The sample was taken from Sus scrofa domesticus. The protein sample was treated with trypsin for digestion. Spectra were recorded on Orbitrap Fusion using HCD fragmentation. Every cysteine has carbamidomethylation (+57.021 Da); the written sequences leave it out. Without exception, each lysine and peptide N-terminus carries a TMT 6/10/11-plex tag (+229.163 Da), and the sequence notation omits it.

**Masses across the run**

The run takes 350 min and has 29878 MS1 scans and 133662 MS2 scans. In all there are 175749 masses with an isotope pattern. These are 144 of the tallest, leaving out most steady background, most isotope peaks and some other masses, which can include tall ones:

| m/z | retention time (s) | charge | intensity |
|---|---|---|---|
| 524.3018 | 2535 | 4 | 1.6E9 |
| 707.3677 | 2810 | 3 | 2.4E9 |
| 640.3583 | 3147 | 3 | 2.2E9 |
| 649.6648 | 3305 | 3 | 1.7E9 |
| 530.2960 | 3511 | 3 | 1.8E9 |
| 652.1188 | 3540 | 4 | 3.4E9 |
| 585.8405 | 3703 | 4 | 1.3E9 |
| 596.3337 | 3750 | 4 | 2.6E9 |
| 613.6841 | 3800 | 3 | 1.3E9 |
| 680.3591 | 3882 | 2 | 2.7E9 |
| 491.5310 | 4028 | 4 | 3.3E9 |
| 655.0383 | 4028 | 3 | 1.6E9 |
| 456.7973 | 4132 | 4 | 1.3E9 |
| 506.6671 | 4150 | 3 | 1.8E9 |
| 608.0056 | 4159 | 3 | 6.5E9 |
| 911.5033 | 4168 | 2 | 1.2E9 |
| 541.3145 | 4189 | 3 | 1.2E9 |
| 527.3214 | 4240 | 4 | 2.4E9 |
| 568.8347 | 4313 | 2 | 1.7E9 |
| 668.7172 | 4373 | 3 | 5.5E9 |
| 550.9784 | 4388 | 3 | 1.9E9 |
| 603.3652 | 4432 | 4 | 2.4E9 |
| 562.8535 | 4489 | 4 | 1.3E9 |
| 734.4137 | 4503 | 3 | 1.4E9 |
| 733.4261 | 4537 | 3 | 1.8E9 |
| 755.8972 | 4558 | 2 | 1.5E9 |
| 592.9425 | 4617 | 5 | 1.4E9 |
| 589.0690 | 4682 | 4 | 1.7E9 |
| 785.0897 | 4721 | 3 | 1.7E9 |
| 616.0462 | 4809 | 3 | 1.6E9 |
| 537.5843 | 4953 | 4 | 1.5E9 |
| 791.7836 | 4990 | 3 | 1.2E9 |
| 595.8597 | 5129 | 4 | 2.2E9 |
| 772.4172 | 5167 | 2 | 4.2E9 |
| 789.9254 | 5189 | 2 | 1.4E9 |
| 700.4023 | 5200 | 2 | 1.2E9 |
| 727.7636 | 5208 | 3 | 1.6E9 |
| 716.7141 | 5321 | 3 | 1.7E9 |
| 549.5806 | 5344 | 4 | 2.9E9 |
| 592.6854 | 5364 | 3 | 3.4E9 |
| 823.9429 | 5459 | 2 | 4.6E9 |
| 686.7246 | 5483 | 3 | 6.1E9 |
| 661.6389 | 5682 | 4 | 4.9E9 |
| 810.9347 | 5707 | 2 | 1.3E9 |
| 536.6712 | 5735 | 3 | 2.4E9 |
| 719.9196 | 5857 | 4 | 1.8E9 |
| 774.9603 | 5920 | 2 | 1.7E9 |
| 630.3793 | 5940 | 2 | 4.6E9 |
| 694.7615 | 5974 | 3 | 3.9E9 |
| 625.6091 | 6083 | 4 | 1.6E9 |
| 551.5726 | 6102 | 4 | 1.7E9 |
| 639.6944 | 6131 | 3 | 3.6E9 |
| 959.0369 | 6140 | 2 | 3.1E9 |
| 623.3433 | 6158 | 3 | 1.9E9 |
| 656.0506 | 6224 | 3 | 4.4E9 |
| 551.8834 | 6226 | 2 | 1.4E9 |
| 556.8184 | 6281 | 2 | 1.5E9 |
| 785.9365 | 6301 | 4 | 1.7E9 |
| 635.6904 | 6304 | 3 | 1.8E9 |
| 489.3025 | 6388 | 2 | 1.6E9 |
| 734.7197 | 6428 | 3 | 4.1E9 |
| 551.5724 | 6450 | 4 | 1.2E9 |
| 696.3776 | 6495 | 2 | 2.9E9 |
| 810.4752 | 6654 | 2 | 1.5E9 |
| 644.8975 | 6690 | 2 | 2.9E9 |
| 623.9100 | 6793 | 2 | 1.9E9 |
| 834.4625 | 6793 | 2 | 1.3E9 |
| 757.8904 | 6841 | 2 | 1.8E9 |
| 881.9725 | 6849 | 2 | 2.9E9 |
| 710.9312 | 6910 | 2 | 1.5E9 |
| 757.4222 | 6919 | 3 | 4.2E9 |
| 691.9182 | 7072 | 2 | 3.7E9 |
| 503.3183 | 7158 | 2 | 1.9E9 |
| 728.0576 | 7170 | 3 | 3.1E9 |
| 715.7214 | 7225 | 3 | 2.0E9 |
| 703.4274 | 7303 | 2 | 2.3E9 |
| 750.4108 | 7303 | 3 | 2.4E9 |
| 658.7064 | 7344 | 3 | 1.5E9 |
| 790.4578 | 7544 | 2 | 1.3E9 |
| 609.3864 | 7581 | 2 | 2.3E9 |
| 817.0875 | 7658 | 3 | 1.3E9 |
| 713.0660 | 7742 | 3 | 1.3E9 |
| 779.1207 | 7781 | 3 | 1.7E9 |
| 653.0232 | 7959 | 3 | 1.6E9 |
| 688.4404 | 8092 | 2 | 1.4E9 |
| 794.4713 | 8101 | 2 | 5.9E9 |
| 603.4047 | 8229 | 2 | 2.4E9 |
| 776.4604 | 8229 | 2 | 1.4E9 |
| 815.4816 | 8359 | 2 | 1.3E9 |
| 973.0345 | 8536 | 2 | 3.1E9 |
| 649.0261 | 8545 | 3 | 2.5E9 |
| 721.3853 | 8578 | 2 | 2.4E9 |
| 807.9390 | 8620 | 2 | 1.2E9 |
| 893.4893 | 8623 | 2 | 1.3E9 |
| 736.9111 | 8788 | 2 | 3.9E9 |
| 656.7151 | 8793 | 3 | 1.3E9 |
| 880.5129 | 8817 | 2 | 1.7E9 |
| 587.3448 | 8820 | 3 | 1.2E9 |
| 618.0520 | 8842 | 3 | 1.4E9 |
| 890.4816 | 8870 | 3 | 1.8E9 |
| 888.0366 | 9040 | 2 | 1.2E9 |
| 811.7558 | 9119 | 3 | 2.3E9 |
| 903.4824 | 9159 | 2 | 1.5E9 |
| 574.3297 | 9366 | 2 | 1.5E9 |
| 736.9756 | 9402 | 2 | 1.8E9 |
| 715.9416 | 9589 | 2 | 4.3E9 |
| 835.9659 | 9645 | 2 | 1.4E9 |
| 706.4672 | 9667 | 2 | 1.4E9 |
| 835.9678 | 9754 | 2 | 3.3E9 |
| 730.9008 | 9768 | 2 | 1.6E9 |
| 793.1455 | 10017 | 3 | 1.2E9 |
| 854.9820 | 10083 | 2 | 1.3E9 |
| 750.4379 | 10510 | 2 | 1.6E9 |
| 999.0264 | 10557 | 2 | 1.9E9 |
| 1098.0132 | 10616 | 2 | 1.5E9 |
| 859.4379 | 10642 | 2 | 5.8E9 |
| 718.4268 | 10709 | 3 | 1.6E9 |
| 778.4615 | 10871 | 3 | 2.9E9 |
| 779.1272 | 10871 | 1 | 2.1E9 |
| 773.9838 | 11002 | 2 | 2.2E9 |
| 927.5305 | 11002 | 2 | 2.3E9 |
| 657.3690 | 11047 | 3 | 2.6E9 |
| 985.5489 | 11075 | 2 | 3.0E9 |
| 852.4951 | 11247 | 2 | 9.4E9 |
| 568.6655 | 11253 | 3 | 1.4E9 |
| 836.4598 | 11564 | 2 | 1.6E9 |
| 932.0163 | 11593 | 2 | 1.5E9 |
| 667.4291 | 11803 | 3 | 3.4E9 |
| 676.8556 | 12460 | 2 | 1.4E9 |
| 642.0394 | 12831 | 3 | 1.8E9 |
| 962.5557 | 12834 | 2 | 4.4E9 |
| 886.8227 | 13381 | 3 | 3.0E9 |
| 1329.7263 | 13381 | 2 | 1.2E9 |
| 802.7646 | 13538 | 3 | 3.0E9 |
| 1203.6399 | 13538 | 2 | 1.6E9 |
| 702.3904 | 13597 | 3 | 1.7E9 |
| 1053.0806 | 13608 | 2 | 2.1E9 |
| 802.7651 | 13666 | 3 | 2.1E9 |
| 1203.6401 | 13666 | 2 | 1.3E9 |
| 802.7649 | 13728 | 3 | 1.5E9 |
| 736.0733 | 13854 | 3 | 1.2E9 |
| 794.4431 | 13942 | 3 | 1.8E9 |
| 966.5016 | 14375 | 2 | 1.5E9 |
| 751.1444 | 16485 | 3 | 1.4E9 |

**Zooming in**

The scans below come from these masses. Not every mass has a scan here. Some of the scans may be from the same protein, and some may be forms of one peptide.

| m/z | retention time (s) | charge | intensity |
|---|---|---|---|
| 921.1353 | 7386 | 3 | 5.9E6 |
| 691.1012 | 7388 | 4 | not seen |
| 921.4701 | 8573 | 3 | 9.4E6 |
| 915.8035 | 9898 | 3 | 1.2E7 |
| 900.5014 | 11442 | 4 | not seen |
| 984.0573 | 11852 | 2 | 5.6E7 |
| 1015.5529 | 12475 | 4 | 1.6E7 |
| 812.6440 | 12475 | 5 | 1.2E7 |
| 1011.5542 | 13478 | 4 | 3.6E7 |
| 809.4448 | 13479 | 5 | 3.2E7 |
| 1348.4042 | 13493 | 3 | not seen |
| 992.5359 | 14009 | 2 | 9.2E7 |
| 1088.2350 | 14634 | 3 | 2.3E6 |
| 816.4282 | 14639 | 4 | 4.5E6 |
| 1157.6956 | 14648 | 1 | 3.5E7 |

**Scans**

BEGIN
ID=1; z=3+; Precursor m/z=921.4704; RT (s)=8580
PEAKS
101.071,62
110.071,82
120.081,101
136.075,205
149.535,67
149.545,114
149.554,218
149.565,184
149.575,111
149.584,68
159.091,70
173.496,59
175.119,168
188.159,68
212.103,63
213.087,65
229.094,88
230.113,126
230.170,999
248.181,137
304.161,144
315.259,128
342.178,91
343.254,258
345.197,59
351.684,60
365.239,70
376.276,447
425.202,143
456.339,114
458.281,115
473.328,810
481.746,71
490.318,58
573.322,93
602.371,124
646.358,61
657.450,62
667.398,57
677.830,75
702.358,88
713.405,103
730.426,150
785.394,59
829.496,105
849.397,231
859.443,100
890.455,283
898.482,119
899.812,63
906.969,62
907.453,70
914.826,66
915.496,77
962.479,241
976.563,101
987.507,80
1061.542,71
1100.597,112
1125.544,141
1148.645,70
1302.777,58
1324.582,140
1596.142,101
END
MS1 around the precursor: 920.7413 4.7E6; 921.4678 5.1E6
Candidate peptides:
1) SQQEM(ox)LYQTQMTAFVQEPK with an M+1 precursor	firm, 99%
From: Titin (A0A8D1CN76)
Interpreted peaks: 101.071 [immonium Q], 120.081 [immonium F], 136.075 [immonium Y], 230.170 [intact tag], 376.276 [y1], 473.328 [y2], 573.322 [b3], 602.371 [y3], 702.358 [b4], 713.405 [y4-NH3], 730.426 [y4], 785.394 [b5-CH4SO], 829.496 [y5], 849.397 [b5], 898.482 [b6-CH4SO], 962.479 [b6], 976.563 [y6], 1061.542 [b7-CH4SO], 1125.544 [b7], 1148.645 [y8]

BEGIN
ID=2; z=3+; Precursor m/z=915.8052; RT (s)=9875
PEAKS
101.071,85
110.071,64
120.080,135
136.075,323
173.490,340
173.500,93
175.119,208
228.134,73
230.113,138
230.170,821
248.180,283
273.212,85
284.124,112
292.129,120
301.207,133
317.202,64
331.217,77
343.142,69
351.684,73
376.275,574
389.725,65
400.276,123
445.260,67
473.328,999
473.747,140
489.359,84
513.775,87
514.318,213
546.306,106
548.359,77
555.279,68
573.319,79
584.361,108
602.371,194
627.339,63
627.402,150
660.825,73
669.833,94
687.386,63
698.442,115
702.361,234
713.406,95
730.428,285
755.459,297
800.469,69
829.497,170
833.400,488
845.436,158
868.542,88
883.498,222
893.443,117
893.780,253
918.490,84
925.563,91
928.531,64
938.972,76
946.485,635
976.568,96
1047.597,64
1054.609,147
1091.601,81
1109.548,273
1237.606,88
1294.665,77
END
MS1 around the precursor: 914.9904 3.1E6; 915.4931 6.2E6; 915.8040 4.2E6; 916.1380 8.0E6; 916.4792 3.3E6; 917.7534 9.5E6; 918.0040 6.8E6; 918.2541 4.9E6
Candidate peptides:
1) SQQEMLYQTQMTAFVQEPK	firm, 99%
From: Titin (A0A8D1CN76)
Interpreted peaks: 101.071 [immonium Q], 120.080 [immonium F], 136.075 [immonium Y], 228.134 [int. VQ], 230.113 [int. QT], 230.170 [intact tag], 292.129 [int. YQ], 317.202 [b1], 376.275 [y1], 445.260 [b2], 473.328 [y2], 573.319 [b3], 584.361 [y3-H2O], 602.371 [y3], 702.361 [b4], 713.406 [y4-NH3], 730.428 [y4], 829.497 [y5], 833.400 [b5], 918.490 [a6], 946.485 [b6], 976.568 [y6], 1047.597 [y7], 1109.548 [b7], 1237.606 [b8]
Likely co-fragmented peptide: AVNIAGIGEPGEVTDAIEMKDR/3 at m/z 915.16, with 175.119 [y1], 400.276 [b2], 514.318 [b3], 627.402 [b4], 698.442 [b5], 755.459 [b6], 868.542 [b7], 925.563 [b8], 1054.609 [b9], 1091.601 [y7]

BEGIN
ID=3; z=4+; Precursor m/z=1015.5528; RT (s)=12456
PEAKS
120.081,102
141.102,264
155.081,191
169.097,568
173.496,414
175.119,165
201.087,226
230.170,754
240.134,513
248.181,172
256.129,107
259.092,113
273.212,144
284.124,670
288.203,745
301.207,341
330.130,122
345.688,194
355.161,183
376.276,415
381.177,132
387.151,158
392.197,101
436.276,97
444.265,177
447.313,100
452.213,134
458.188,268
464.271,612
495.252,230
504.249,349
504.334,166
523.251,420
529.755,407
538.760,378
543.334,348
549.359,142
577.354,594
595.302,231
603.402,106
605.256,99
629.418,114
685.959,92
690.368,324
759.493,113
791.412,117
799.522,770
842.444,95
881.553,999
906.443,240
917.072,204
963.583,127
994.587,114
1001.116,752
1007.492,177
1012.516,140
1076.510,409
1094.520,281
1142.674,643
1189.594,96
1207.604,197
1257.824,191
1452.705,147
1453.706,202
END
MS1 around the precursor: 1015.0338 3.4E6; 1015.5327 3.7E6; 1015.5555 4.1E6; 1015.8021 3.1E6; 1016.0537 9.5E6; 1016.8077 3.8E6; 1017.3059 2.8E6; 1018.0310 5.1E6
Candidate peptides:
1) DVVM(ox)TDTSIAEEPAAPGEPAAPFFITKPVVQK	firm, 99%
From: Titin (A0A8D1CN76)
Interpreted peaks: 120.081 [immonium F], 230.170 [intact tag], 240.134 [int. PAA], 284.124 [int. PGE], 330.130 [int. AEE], 355.161 [int. APGE], 376.276 [y1], 381.177 [int. PGEP], 392.197 [int. PFF], 444.265 [b2], 452.213 [int. PGEPA], 504.334 [y2], 523.251 [int. PAAPGE], 543.334 [b3], 603.402 [y3], 629.418 [y7++], 685.959 [y8++], 690.368 [b4], 759.493 [y9++], 791.412 [b5], 799.522 [y5], 842.444 [b6-CH4SO], 881.553 [y11++], 906.443 [b6], 917.072 [y12++], 963.583 [int. PFFITK], 1001.116 [y14++], 1007.492 [b7], 1076.510 [b8-H2O], 1094.520 [b8], 1142.674 [y17++], 1189.594 [b9-H2O], 1207.604 [b9], 1257.824 [y7]

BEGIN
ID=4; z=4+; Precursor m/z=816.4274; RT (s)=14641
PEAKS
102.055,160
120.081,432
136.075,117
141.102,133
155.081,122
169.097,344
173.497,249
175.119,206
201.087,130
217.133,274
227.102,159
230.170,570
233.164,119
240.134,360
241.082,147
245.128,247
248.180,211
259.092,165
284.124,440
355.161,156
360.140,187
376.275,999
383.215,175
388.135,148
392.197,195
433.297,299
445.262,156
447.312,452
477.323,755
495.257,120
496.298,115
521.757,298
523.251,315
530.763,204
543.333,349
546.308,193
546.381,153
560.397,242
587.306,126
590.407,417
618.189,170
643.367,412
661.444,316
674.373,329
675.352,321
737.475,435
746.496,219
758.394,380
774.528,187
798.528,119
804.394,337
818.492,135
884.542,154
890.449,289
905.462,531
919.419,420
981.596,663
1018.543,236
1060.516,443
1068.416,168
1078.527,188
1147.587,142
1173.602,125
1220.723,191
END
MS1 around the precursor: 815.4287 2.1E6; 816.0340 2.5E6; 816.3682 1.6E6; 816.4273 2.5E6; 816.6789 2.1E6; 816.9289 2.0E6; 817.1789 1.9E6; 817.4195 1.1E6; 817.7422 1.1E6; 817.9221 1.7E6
Candidate peptides:
1) DVVMTDTSIAEEPAAPGEPAAPFFITK	good, 90%
From: Titin (A0A8D1CN76)
Interpreted peaks: 102.055 [immonium E], 120.081 [immonium F], 230.170 [intact tag], 240.134 [int. PAA], 284.124 [int. PGE], 355.161 [int. APGE], 376.275 [y1], 392.197 [int. PFF], 477.323 [y2], 523.251 [int. PAAPGE], 543.333 [b3], 590.407 [y3], 674.373 [b4], 737.475 [y4], 884.542 [y5], 890.449 [b6], 981.596 [y6], 1060.516 [b8-H2O], 1078.527 [b8], 1173.602 [b9-H2O], 1220.723 [y9]

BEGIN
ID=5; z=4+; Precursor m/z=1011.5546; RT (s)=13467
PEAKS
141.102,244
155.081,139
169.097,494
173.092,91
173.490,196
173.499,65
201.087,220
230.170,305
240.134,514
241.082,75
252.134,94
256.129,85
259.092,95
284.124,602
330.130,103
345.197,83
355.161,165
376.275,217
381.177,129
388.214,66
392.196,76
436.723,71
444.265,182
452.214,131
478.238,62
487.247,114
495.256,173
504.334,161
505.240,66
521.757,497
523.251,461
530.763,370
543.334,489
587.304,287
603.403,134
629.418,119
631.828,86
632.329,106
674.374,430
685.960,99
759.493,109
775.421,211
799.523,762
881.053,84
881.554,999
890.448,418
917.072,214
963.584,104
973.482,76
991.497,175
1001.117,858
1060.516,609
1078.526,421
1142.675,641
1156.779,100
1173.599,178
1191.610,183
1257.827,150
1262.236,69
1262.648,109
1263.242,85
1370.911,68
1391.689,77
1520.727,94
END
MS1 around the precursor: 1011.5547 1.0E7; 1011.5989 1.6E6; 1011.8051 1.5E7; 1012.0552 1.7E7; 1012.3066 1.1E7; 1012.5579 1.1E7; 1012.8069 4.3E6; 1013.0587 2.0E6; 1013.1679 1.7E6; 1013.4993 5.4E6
Compared with scan 3, this peptide measures about 15.99 Da lighter. Recurring here: that scan's y7, y7++, y8++, y9++, y11++, y12++, y14++ and y17++. Moved by the same mass: that scan's b4 to 674.374, b5 to 775.421, b6 to 890.448, b7 to 991.497, b8 to 1078.526.
Candidate peptides:
1) DVVMTDTSIAEEPAAPGEPAAPFFITKPVVQK	firm, 99%
From: Titin (A0A8D1CN76)
Interpreted peaks: 141.102 [int. PA-CO], 155.081 [int. PG], 169.097 [int. PA], 173.092 [int. AE-CO], 201.087 [int. AE], 230.170 [intact tag], 240.134 [int. PAA], 241.082 [int. EE-H2O], 259.092 [int. EE], 284.124 [int. PGE], 330.130 [int. AEE], 345.197 [b1], 355.161 [int. APGE], 376.275 [y1], 381.177 [int. PGEP], 392.196 [int. PFF], 444.265 [b2], 452.214 [int. PGEPA], 504.334 [y2], 523.251 [int. PAAPGE], 543.334 [b3], 603.403 [y3], 629.418 [y7++], 674.374 [b4], 685.960 [y8++], 759.493 [y9++], 775.421 [b5], 799.523 [y5], 881.554 [y11++], 890.448 [b6], 917.072 [y12++], 963.584 [int. PFFITK], 973.482 [b7-H2O], 991.497 [b7], 1001.117 [y14++], 1060.516 [b8-H2O], 1078.526 [b8], 1142.675 [y17++], 1156.779 [y6], 1173.599 [b9-H2O], 1191.610 [b9], 1257.827 [y7], 1262.236 [y20++], 1262.648 [b10], 1370.911 [y8], 1391.689 [b11], 1520.727 [b12]

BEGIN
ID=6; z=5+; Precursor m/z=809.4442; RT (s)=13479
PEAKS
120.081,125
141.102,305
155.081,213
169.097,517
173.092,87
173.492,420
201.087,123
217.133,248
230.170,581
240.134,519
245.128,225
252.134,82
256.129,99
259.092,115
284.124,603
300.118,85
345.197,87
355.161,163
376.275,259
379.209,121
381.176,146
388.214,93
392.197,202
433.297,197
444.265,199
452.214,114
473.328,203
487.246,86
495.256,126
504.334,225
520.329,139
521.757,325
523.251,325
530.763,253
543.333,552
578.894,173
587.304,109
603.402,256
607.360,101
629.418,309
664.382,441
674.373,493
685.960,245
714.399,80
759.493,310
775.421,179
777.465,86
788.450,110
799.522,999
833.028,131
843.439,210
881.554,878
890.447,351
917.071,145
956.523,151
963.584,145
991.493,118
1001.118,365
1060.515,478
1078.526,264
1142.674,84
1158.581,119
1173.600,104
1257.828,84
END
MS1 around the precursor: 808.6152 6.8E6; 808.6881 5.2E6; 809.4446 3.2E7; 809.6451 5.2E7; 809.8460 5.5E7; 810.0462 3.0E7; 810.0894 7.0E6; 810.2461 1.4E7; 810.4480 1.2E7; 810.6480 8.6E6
The same neutral mass as scan 5, in a different charge state and at about the same time. Recurring here: scan 5's y7, y7++, y8++, y9++, y11++, y12++, y14++ and y17++.
Candidate peptides:
1) DVVMTDTSIAEEPAAPGEPAAPFFITKPVVQK	firm, 99%
From: Titin (A0A8D1CN76)
Interpreted peaks: 120.081 [immonium F], 141.102 [int. PA-CO], 155.081 [int. PG], 169.097 [int. PA], 173.092 [int. AE-CO], 201.087 [int. AE], 217.133 [int. PF-CO], 230.170 [intact tag], 240.134 [int. PAA], 245.128 [int. PF], 259.092 [int. EE], 284.124 [int. PGE], 345.197 [b1], 355.161 [int. APGE], 376.275 [y1], 381.176 [int. PGEP], 392.197 [int. PFF], 444.265 [b2], 452.214 [int. PGEPA], 504.334 [y2], 523.251 [int. PAAPGE], 543.333 [b3], 578.894 [y6++], 603.402 [y3], 629.418 [y7++], 674.373 [b4], 685.960 [y8++], 759.493 [y9++], 775.421 [b5], 799.522 [y5], 833.028 [y10++], 881.554 [y11++], 890.447 [b6], 917.071 [y12++], 963.584 [int. PFFITK], 991.493 [b7], 1001.118 [y14++], 1060.515 [b8-H2O], 1078.526 [b8], 1142.674 [y17++], 1173.600 [b9-H2O], 1257.828 [y7]

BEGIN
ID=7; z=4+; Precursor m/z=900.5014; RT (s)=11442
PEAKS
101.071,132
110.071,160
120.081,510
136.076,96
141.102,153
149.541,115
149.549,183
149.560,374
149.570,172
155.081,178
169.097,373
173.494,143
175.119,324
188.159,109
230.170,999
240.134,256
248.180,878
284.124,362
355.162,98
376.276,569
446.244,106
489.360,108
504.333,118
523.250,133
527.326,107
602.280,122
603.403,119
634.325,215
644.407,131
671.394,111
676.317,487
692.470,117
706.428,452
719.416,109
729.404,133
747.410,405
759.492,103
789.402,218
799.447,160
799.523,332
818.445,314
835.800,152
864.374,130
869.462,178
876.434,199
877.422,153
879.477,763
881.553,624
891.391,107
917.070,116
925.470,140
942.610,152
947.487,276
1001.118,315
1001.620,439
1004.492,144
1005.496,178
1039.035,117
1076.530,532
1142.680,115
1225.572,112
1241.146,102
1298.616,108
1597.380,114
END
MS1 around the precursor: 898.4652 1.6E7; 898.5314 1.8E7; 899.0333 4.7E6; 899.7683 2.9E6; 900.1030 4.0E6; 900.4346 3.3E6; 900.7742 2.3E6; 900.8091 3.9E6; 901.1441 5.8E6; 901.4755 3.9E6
Compared with scan 6, the neutral mass is about 444.21 Da lighter. Recurring here: scan 6's y2, y3, y5, y9++, y11++, y12++, y14++ and y17++. Shifted by that mass: scan 6's b6 to 446.244 (b2 here), b8 to 634.325 (b4 here).
Candidate peptides:
1) TDTSIAEEPAAPGEPAAPFFITKPVVQK	firm, 99%
From: Titin (A0A8D1CN76)
Interpreted peaks: 101.071 [immonium Q], 120.081 [immonium F], 230.170 [intact tag], 240.134 [int. PAA], 284.124 [int. PGE], 355.162 [int. APGE], 376.276 [y1], 446.244 [b2], 504.333 [y2], 523.250 [int. PAAPGE], 603.403 [y3], 634.325 [b4], 719.416 [a5], 729.404 [b5-H2O], 747.410 [b5], 759.492 [y9++], 799.523 [y5], 818.445 [b6], 881.553 [y11++], 917.070 [y12++], 947.487 [b7], 1001.118 [y14++], 1001.620 [y14++ isotope], 1076.530 [b8], 1142.680 [y17++]

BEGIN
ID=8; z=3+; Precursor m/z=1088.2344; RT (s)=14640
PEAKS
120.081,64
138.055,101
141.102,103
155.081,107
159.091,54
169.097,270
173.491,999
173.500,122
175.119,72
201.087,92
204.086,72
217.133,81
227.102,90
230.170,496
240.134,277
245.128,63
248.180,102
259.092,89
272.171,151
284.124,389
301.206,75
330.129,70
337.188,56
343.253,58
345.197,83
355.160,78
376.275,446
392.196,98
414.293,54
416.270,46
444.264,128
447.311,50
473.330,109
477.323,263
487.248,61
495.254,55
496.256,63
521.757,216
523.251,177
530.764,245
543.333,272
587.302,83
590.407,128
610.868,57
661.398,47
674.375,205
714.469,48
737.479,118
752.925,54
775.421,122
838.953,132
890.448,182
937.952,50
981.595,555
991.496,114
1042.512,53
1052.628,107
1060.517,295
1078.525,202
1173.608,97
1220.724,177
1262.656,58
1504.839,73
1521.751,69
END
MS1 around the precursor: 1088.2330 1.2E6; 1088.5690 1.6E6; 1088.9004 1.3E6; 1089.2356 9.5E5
The same neutral mass as scan 4, in a different charge state and at about the same time. The peaks in common include scan 4's b6, b8, y1, y2, y3, y4, y6 and y9.
Candidate peptides:
1) DVVMTDTSIAEEPAAPGEPAAPFFITK	firm, 99%
From: Titin (A0A8D1CN76)
Interpreted peaks: 120.081 [immonium F], 230.170 [intact tag], 240.134 [int. PAA], 284.124 [int. PGE], 330.129 [int. AEE], 337.188 [int. PAAP], 345.197 [b1], 355.160 [int. APGE], 376.275 [y1], 392.196 [int. PFF], 416.270 [a2], 444.264 [b2], 477.323 [y2], 523.251 [int. PAAPGE], 543.333 [b3], 590.407 [y3], 610.868 [y9++], 674.375 [b4], 737.479 [y4], 775.421 [b5], 890.448 [b6], 981.595 [y6], 991.496 [b7], 1052.628 [y7], 1060.517 [b8-H2O], 1078.525 [b8], 1173.608 [b9-H2O], 1220.724 [y9], 1262.656 [b10]

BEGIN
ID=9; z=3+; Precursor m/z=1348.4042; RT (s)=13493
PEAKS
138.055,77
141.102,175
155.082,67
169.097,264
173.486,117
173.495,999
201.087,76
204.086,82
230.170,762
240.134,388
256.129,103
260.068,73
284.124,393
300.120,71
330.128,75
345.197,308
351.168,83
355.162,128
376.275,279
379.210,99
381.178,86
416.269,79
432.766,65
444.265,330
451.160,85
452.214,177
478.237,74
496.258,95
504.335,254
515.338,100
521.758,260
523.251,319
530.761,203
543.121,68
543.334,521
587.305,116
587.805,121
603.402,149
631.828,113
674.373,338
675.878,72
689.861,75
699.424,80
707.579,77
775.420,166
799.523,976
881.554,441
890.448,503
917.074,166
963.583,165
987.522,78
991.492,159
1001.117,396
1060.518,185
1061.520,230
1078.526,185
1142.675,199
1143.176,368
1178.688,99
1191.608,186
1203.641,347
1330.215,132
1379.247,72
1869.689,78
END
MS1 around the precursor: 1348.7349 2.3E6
The same neutral mass as scan 5, in a different charge state and at about the same time. Shared peaks include scan 5's y1, y2, y3, y5, y11++, y12++, y14++ and y17++.
Candidate peptides:
1) DVVMTDTSIAEEPAAPGEPAAPFFITKPVVQK	firm, 99%
From: Titin (A0A8D1CN76)
Interpreted peaks: 141.102 [int. PA-CO], 155.082 [int. PG], 169.097 [int. PA], 201.087 [int. AE], 230.170 [intact tag], 240.134 [int. PAA], 284.124 [int. PGE], 330.128 [int. AEE], 345.197 [b1], 355.162 [int. APGE], 376.275 [y1], 381.178 [int. PGEP], 416.269 [a2], 444.265 [b2], 452.214 [int. PGEPA], 504.335 [y2], 515.338 [a3], 523.251 [int. PAAPGE], 543.334 [b3], 603.402 [y3], 674.373 [b4], 775.420 [b5], 799.523 [y5], 881.554 [y11++], 890.448 [b6], 917.074 [y12++], 963.583 [int. PFFITK], 991.492 [b7], 1001.117 [y14++], 1060.518 [b8-H2O], 1061.520 [b8-H2O isotope], 1078.526 [b8], 1142.675 [y17++], 1143.176 [y17++ isotope], 1191.608 [b9]

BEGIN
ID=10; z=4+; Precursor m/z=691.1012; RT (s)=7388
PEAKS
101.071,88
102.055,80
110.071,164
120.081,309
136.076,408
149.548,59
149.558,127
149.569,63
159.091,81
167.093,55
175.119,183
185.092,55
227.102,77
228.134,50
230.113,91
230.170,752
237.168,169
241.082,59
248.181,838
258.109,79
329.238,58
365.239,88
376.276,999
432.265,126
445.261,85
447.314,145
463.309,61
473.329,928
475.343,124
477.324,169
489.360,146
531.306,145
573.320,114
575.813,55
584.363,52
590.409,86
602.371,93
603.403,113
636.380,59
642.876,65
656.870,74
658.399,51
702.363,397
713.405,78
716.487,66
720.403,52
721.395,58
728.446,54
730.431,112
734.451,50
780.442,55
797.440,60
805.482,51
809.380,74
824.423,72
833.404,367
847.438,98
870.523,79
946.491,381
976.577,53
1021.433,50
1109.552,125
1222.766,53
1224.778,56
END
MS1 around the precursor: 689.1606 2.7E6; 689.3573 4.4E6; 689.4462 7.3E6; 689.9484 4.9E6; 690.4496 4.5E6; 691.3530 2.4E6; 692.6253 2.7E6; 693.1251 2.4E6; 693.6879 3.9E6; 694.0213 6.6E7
Against scan 2, this peptide measures about 15.98 Da heavier. Shared peaks include that scan's b4, b5, b6, b7, y1, y2, y3 and y4.
Candidate peptides:
1) SQQEMLYQTQM(ox)TAFVQEPK	firm, 99%
From: Titin (A0A8D1CN76)
Interpreted peaks: 101.071 [immonium Q], 102.055 [immonium E], 120.081 [immonium F], 136.076 [immonium Y], 227.102 [int. EP], 228.134 [int. VQ], 230.113 [int. QT], 230.170 [intact tag], 237.168 [y2++], 258.109 [int. QE], 376.276 [y1], 445.261 [b2], 473.329 [y2], 573.320 [b3], 584.363 [y3-H2O], 602.371 [y3], 702.363 [b4], 713.405 [y4-NH3], 730.431 [y4], 833.404 [b5], 946.491 [b6], 1109.552 [b7]

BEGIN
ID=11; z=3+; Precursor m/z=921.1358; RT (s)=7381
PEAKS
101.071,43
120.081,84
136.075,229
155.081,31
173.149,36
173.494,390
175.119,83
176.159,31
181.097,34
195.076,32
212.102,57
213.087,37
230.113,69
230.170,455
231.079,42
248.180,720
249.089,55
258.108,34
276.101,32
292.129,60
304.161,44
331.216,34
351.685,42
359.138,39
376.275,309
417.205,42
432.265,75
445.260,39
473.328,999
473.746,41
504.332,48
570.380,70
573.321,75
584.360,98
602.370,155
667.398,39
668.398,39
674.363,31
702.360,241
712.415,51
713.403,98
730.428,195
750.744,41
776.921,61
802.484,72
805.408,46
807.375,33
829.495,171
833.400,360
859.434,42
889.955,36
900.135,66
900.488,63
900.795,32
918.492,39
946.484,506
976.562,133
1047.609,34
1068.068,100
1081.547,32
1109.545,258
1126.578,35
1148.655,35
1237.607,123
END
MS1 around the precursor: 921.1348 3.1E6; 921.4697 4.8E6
The same neutral mass as scan 10, in a different charge state and at about the same time. Recurring here: that scan's b4, b5, b6, b7, y1, y2, y3 and y4.
Candidate peptides:
1) SQQEMLYQTQM(ox)TAFVQEPK	firm, 99%
From: Titin (A0A8D1CN76)
Interpreted peaks: 101.071 [immonium Q], 120.081 [immonium F], 136.075 [immonium Y], 212.102 [int. QT-H2O], 230.113 [int. QT], 230.170 [intact tag], 231.079 [int. M(ox)T-H2O], 249.089 [int. M(ox)T], 258.108 [int. QE], 276.101 [int. QM(ox)], 292.129 [int. YQ], 376.275 [y1], 445.260 [b2], 473.328 [y2], 573.321 [b3], 584.360 [y3-H2O], 602.370 [y3], 674.363 [a4], 702.360 [b4], 712.415 [y4-H2O], 713.403 [y4-NH3], 730.428 [y4], 805.408 [a5], 829.495 [y5], 833.400 [b5], 918.492 [a6], 946.484 [b6], 976.562 [y6], 1047.609 [y7], 1081.547 [a7], 1109.545 [b7], 1148.655 [y8], 1237.607 [b8]

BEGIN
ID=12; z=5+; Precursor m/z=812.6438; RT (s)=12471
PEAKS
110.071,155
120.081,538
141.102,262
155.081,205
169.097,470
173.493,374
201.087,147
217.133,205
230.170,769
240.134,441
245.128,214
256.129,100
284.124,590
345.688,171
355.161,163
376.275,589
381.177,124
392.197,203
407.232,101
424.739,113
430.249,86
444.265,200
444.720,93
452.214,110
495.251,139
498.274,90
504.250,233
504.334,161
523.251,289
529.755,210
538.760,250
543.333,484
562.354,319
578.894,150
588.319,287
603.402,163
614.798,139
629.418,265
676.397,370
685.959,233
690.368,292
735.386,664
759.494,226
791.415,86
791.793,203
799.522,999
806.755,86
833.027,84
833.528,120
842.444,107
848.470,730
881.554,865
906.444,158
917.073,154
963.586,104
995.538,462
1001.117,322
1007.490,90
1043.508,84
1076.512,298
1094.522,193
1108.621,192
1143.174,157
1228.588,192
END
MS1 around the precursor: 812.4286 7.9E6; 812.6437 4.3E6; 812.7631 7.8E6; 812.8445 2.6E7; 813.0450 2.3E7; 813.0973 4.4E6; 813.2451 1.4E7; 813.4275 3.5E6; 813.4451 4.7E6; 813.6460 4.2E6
Same neutral mass as scan 3, in a different charge state and at about the same time. Recurring here: that scan's y3, y5, y7++, y8++, y9++, y11++, y12++ and y14++.
Candidate peptides:
1) DVVM(ox)TDTSIAEEPAAPGEPAAPFFITKPVVQK	firm, 99%
From: Titin (A0A8D1CN76)
Interpreted peaks: 120.081 [immonium F], 230.170 [intact tag], 240.134 [int. PAA], 284.124 [int. PGE], 355.161 [int. APGE], 376.275 [y1], 381.177 [int. PGEP], 392.197 [int. PFF], 444.265 [b2], 452.214 [int. PGEPA], 504.334 [y2], 523.251 [int. PAAPGE], 543.333 [b3], 578.894 [y6++], 603.402 [y3], 629.418 [y7++], 685.959 [y8++], 690.368 [b4], 759.494 [y9++], 791.415 [b5], 799.522 [y5], 833.027 [y10++], 833.528 [y10++ isotope], 842.444 [b6-CH4SO], 881.554 [y11++], 906.444 [b6], 917.073 [y12++], 963.586 [int. PFFITK], 1001.117 [y14++], 1007.490 [b7], 1076.512 [b8-H2O], 1094.522 [b8]
Likely co-fragmented peptide: AESAFLFLVGQDDHNWK/3 at m/z 812.43, with 430.249 [b2], 562.354 [y2], 588.319 [b4], 676.397 [y3], 735.386 [b5], 848.470 [b6], 995.538 [b7], 1043.508 [y6], 1108.621 [b8], 1228.588 [y8]

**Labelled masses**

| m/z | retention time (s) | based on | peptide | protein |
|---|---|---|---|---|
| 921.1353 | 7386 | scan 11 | SQQEMLYQTQM(ox)TAFVQEPK | Titin (A0A8D1CN76) |
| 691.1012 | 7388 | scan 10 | SQQEMLYQTQM(ox)TAFVQEPK | Titin (A0A8D1CN76) |
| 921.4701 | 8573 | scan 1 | SQQEM(ox)LYQTQMTAFVQEPK with an M+1 precursor | Titin (A0A8D1CN76) |
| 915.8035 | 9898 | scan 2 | SQQEMLYQTQMTAFVQEPK | Titin (A0A8D1CN76) |
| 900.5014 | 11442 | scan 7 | TDTSIAEEPAAPGEPAAPFFITKPVVQK | Titin (A0A8D1CN76) |
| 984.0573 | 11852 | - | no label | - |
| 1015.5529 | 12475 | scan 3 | DVVM(ox)TDTSIAEEPAAPGEPAAPFFITKPVVQK | Titin (A0A8D1CN76) |
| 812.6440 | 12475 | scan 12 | DVVM(ox)TDTSIAEEPAAPGEPAAPFFITKPVVQK | Titin (A0A8D1CN76) |
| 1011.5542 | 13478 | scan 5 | DVVMTDTSIAEEPAAPGEPAAPFFITKPVVQK | Titin (A0A8D1CN76) |
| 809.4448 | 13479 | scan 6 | DVVMTDTSIAEEPAAPGEPAAPFFITKPVVQK | Titin (A0A8D1CN76) |
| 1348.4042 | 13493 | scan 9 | DVVMTDTSIAEEPAAPGEPAAPFFITKPVVQK | Titin (A0A8D1CN76) |
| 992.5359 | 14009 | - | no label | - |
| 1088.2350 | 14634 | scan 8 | DVVMTDTSIAEEPAAPGEPAAPFFITK | Titin (A0A8D1CN76) |
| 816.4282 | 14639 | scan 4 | DVVMTDTSIAEEPAAPGEPAAPFFITK | Titin (A0A8D1CN76) |
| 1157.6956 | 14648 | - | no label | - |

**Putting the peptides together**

- Scans 1, 2, 3, 4, 5, 6, 7, 8, 9, 10, 11 and 12: 4 peptides of Titin (A0A8D1CN76). These scans cover residues 1005-1036 and 1127-1145 of its 27023 residues.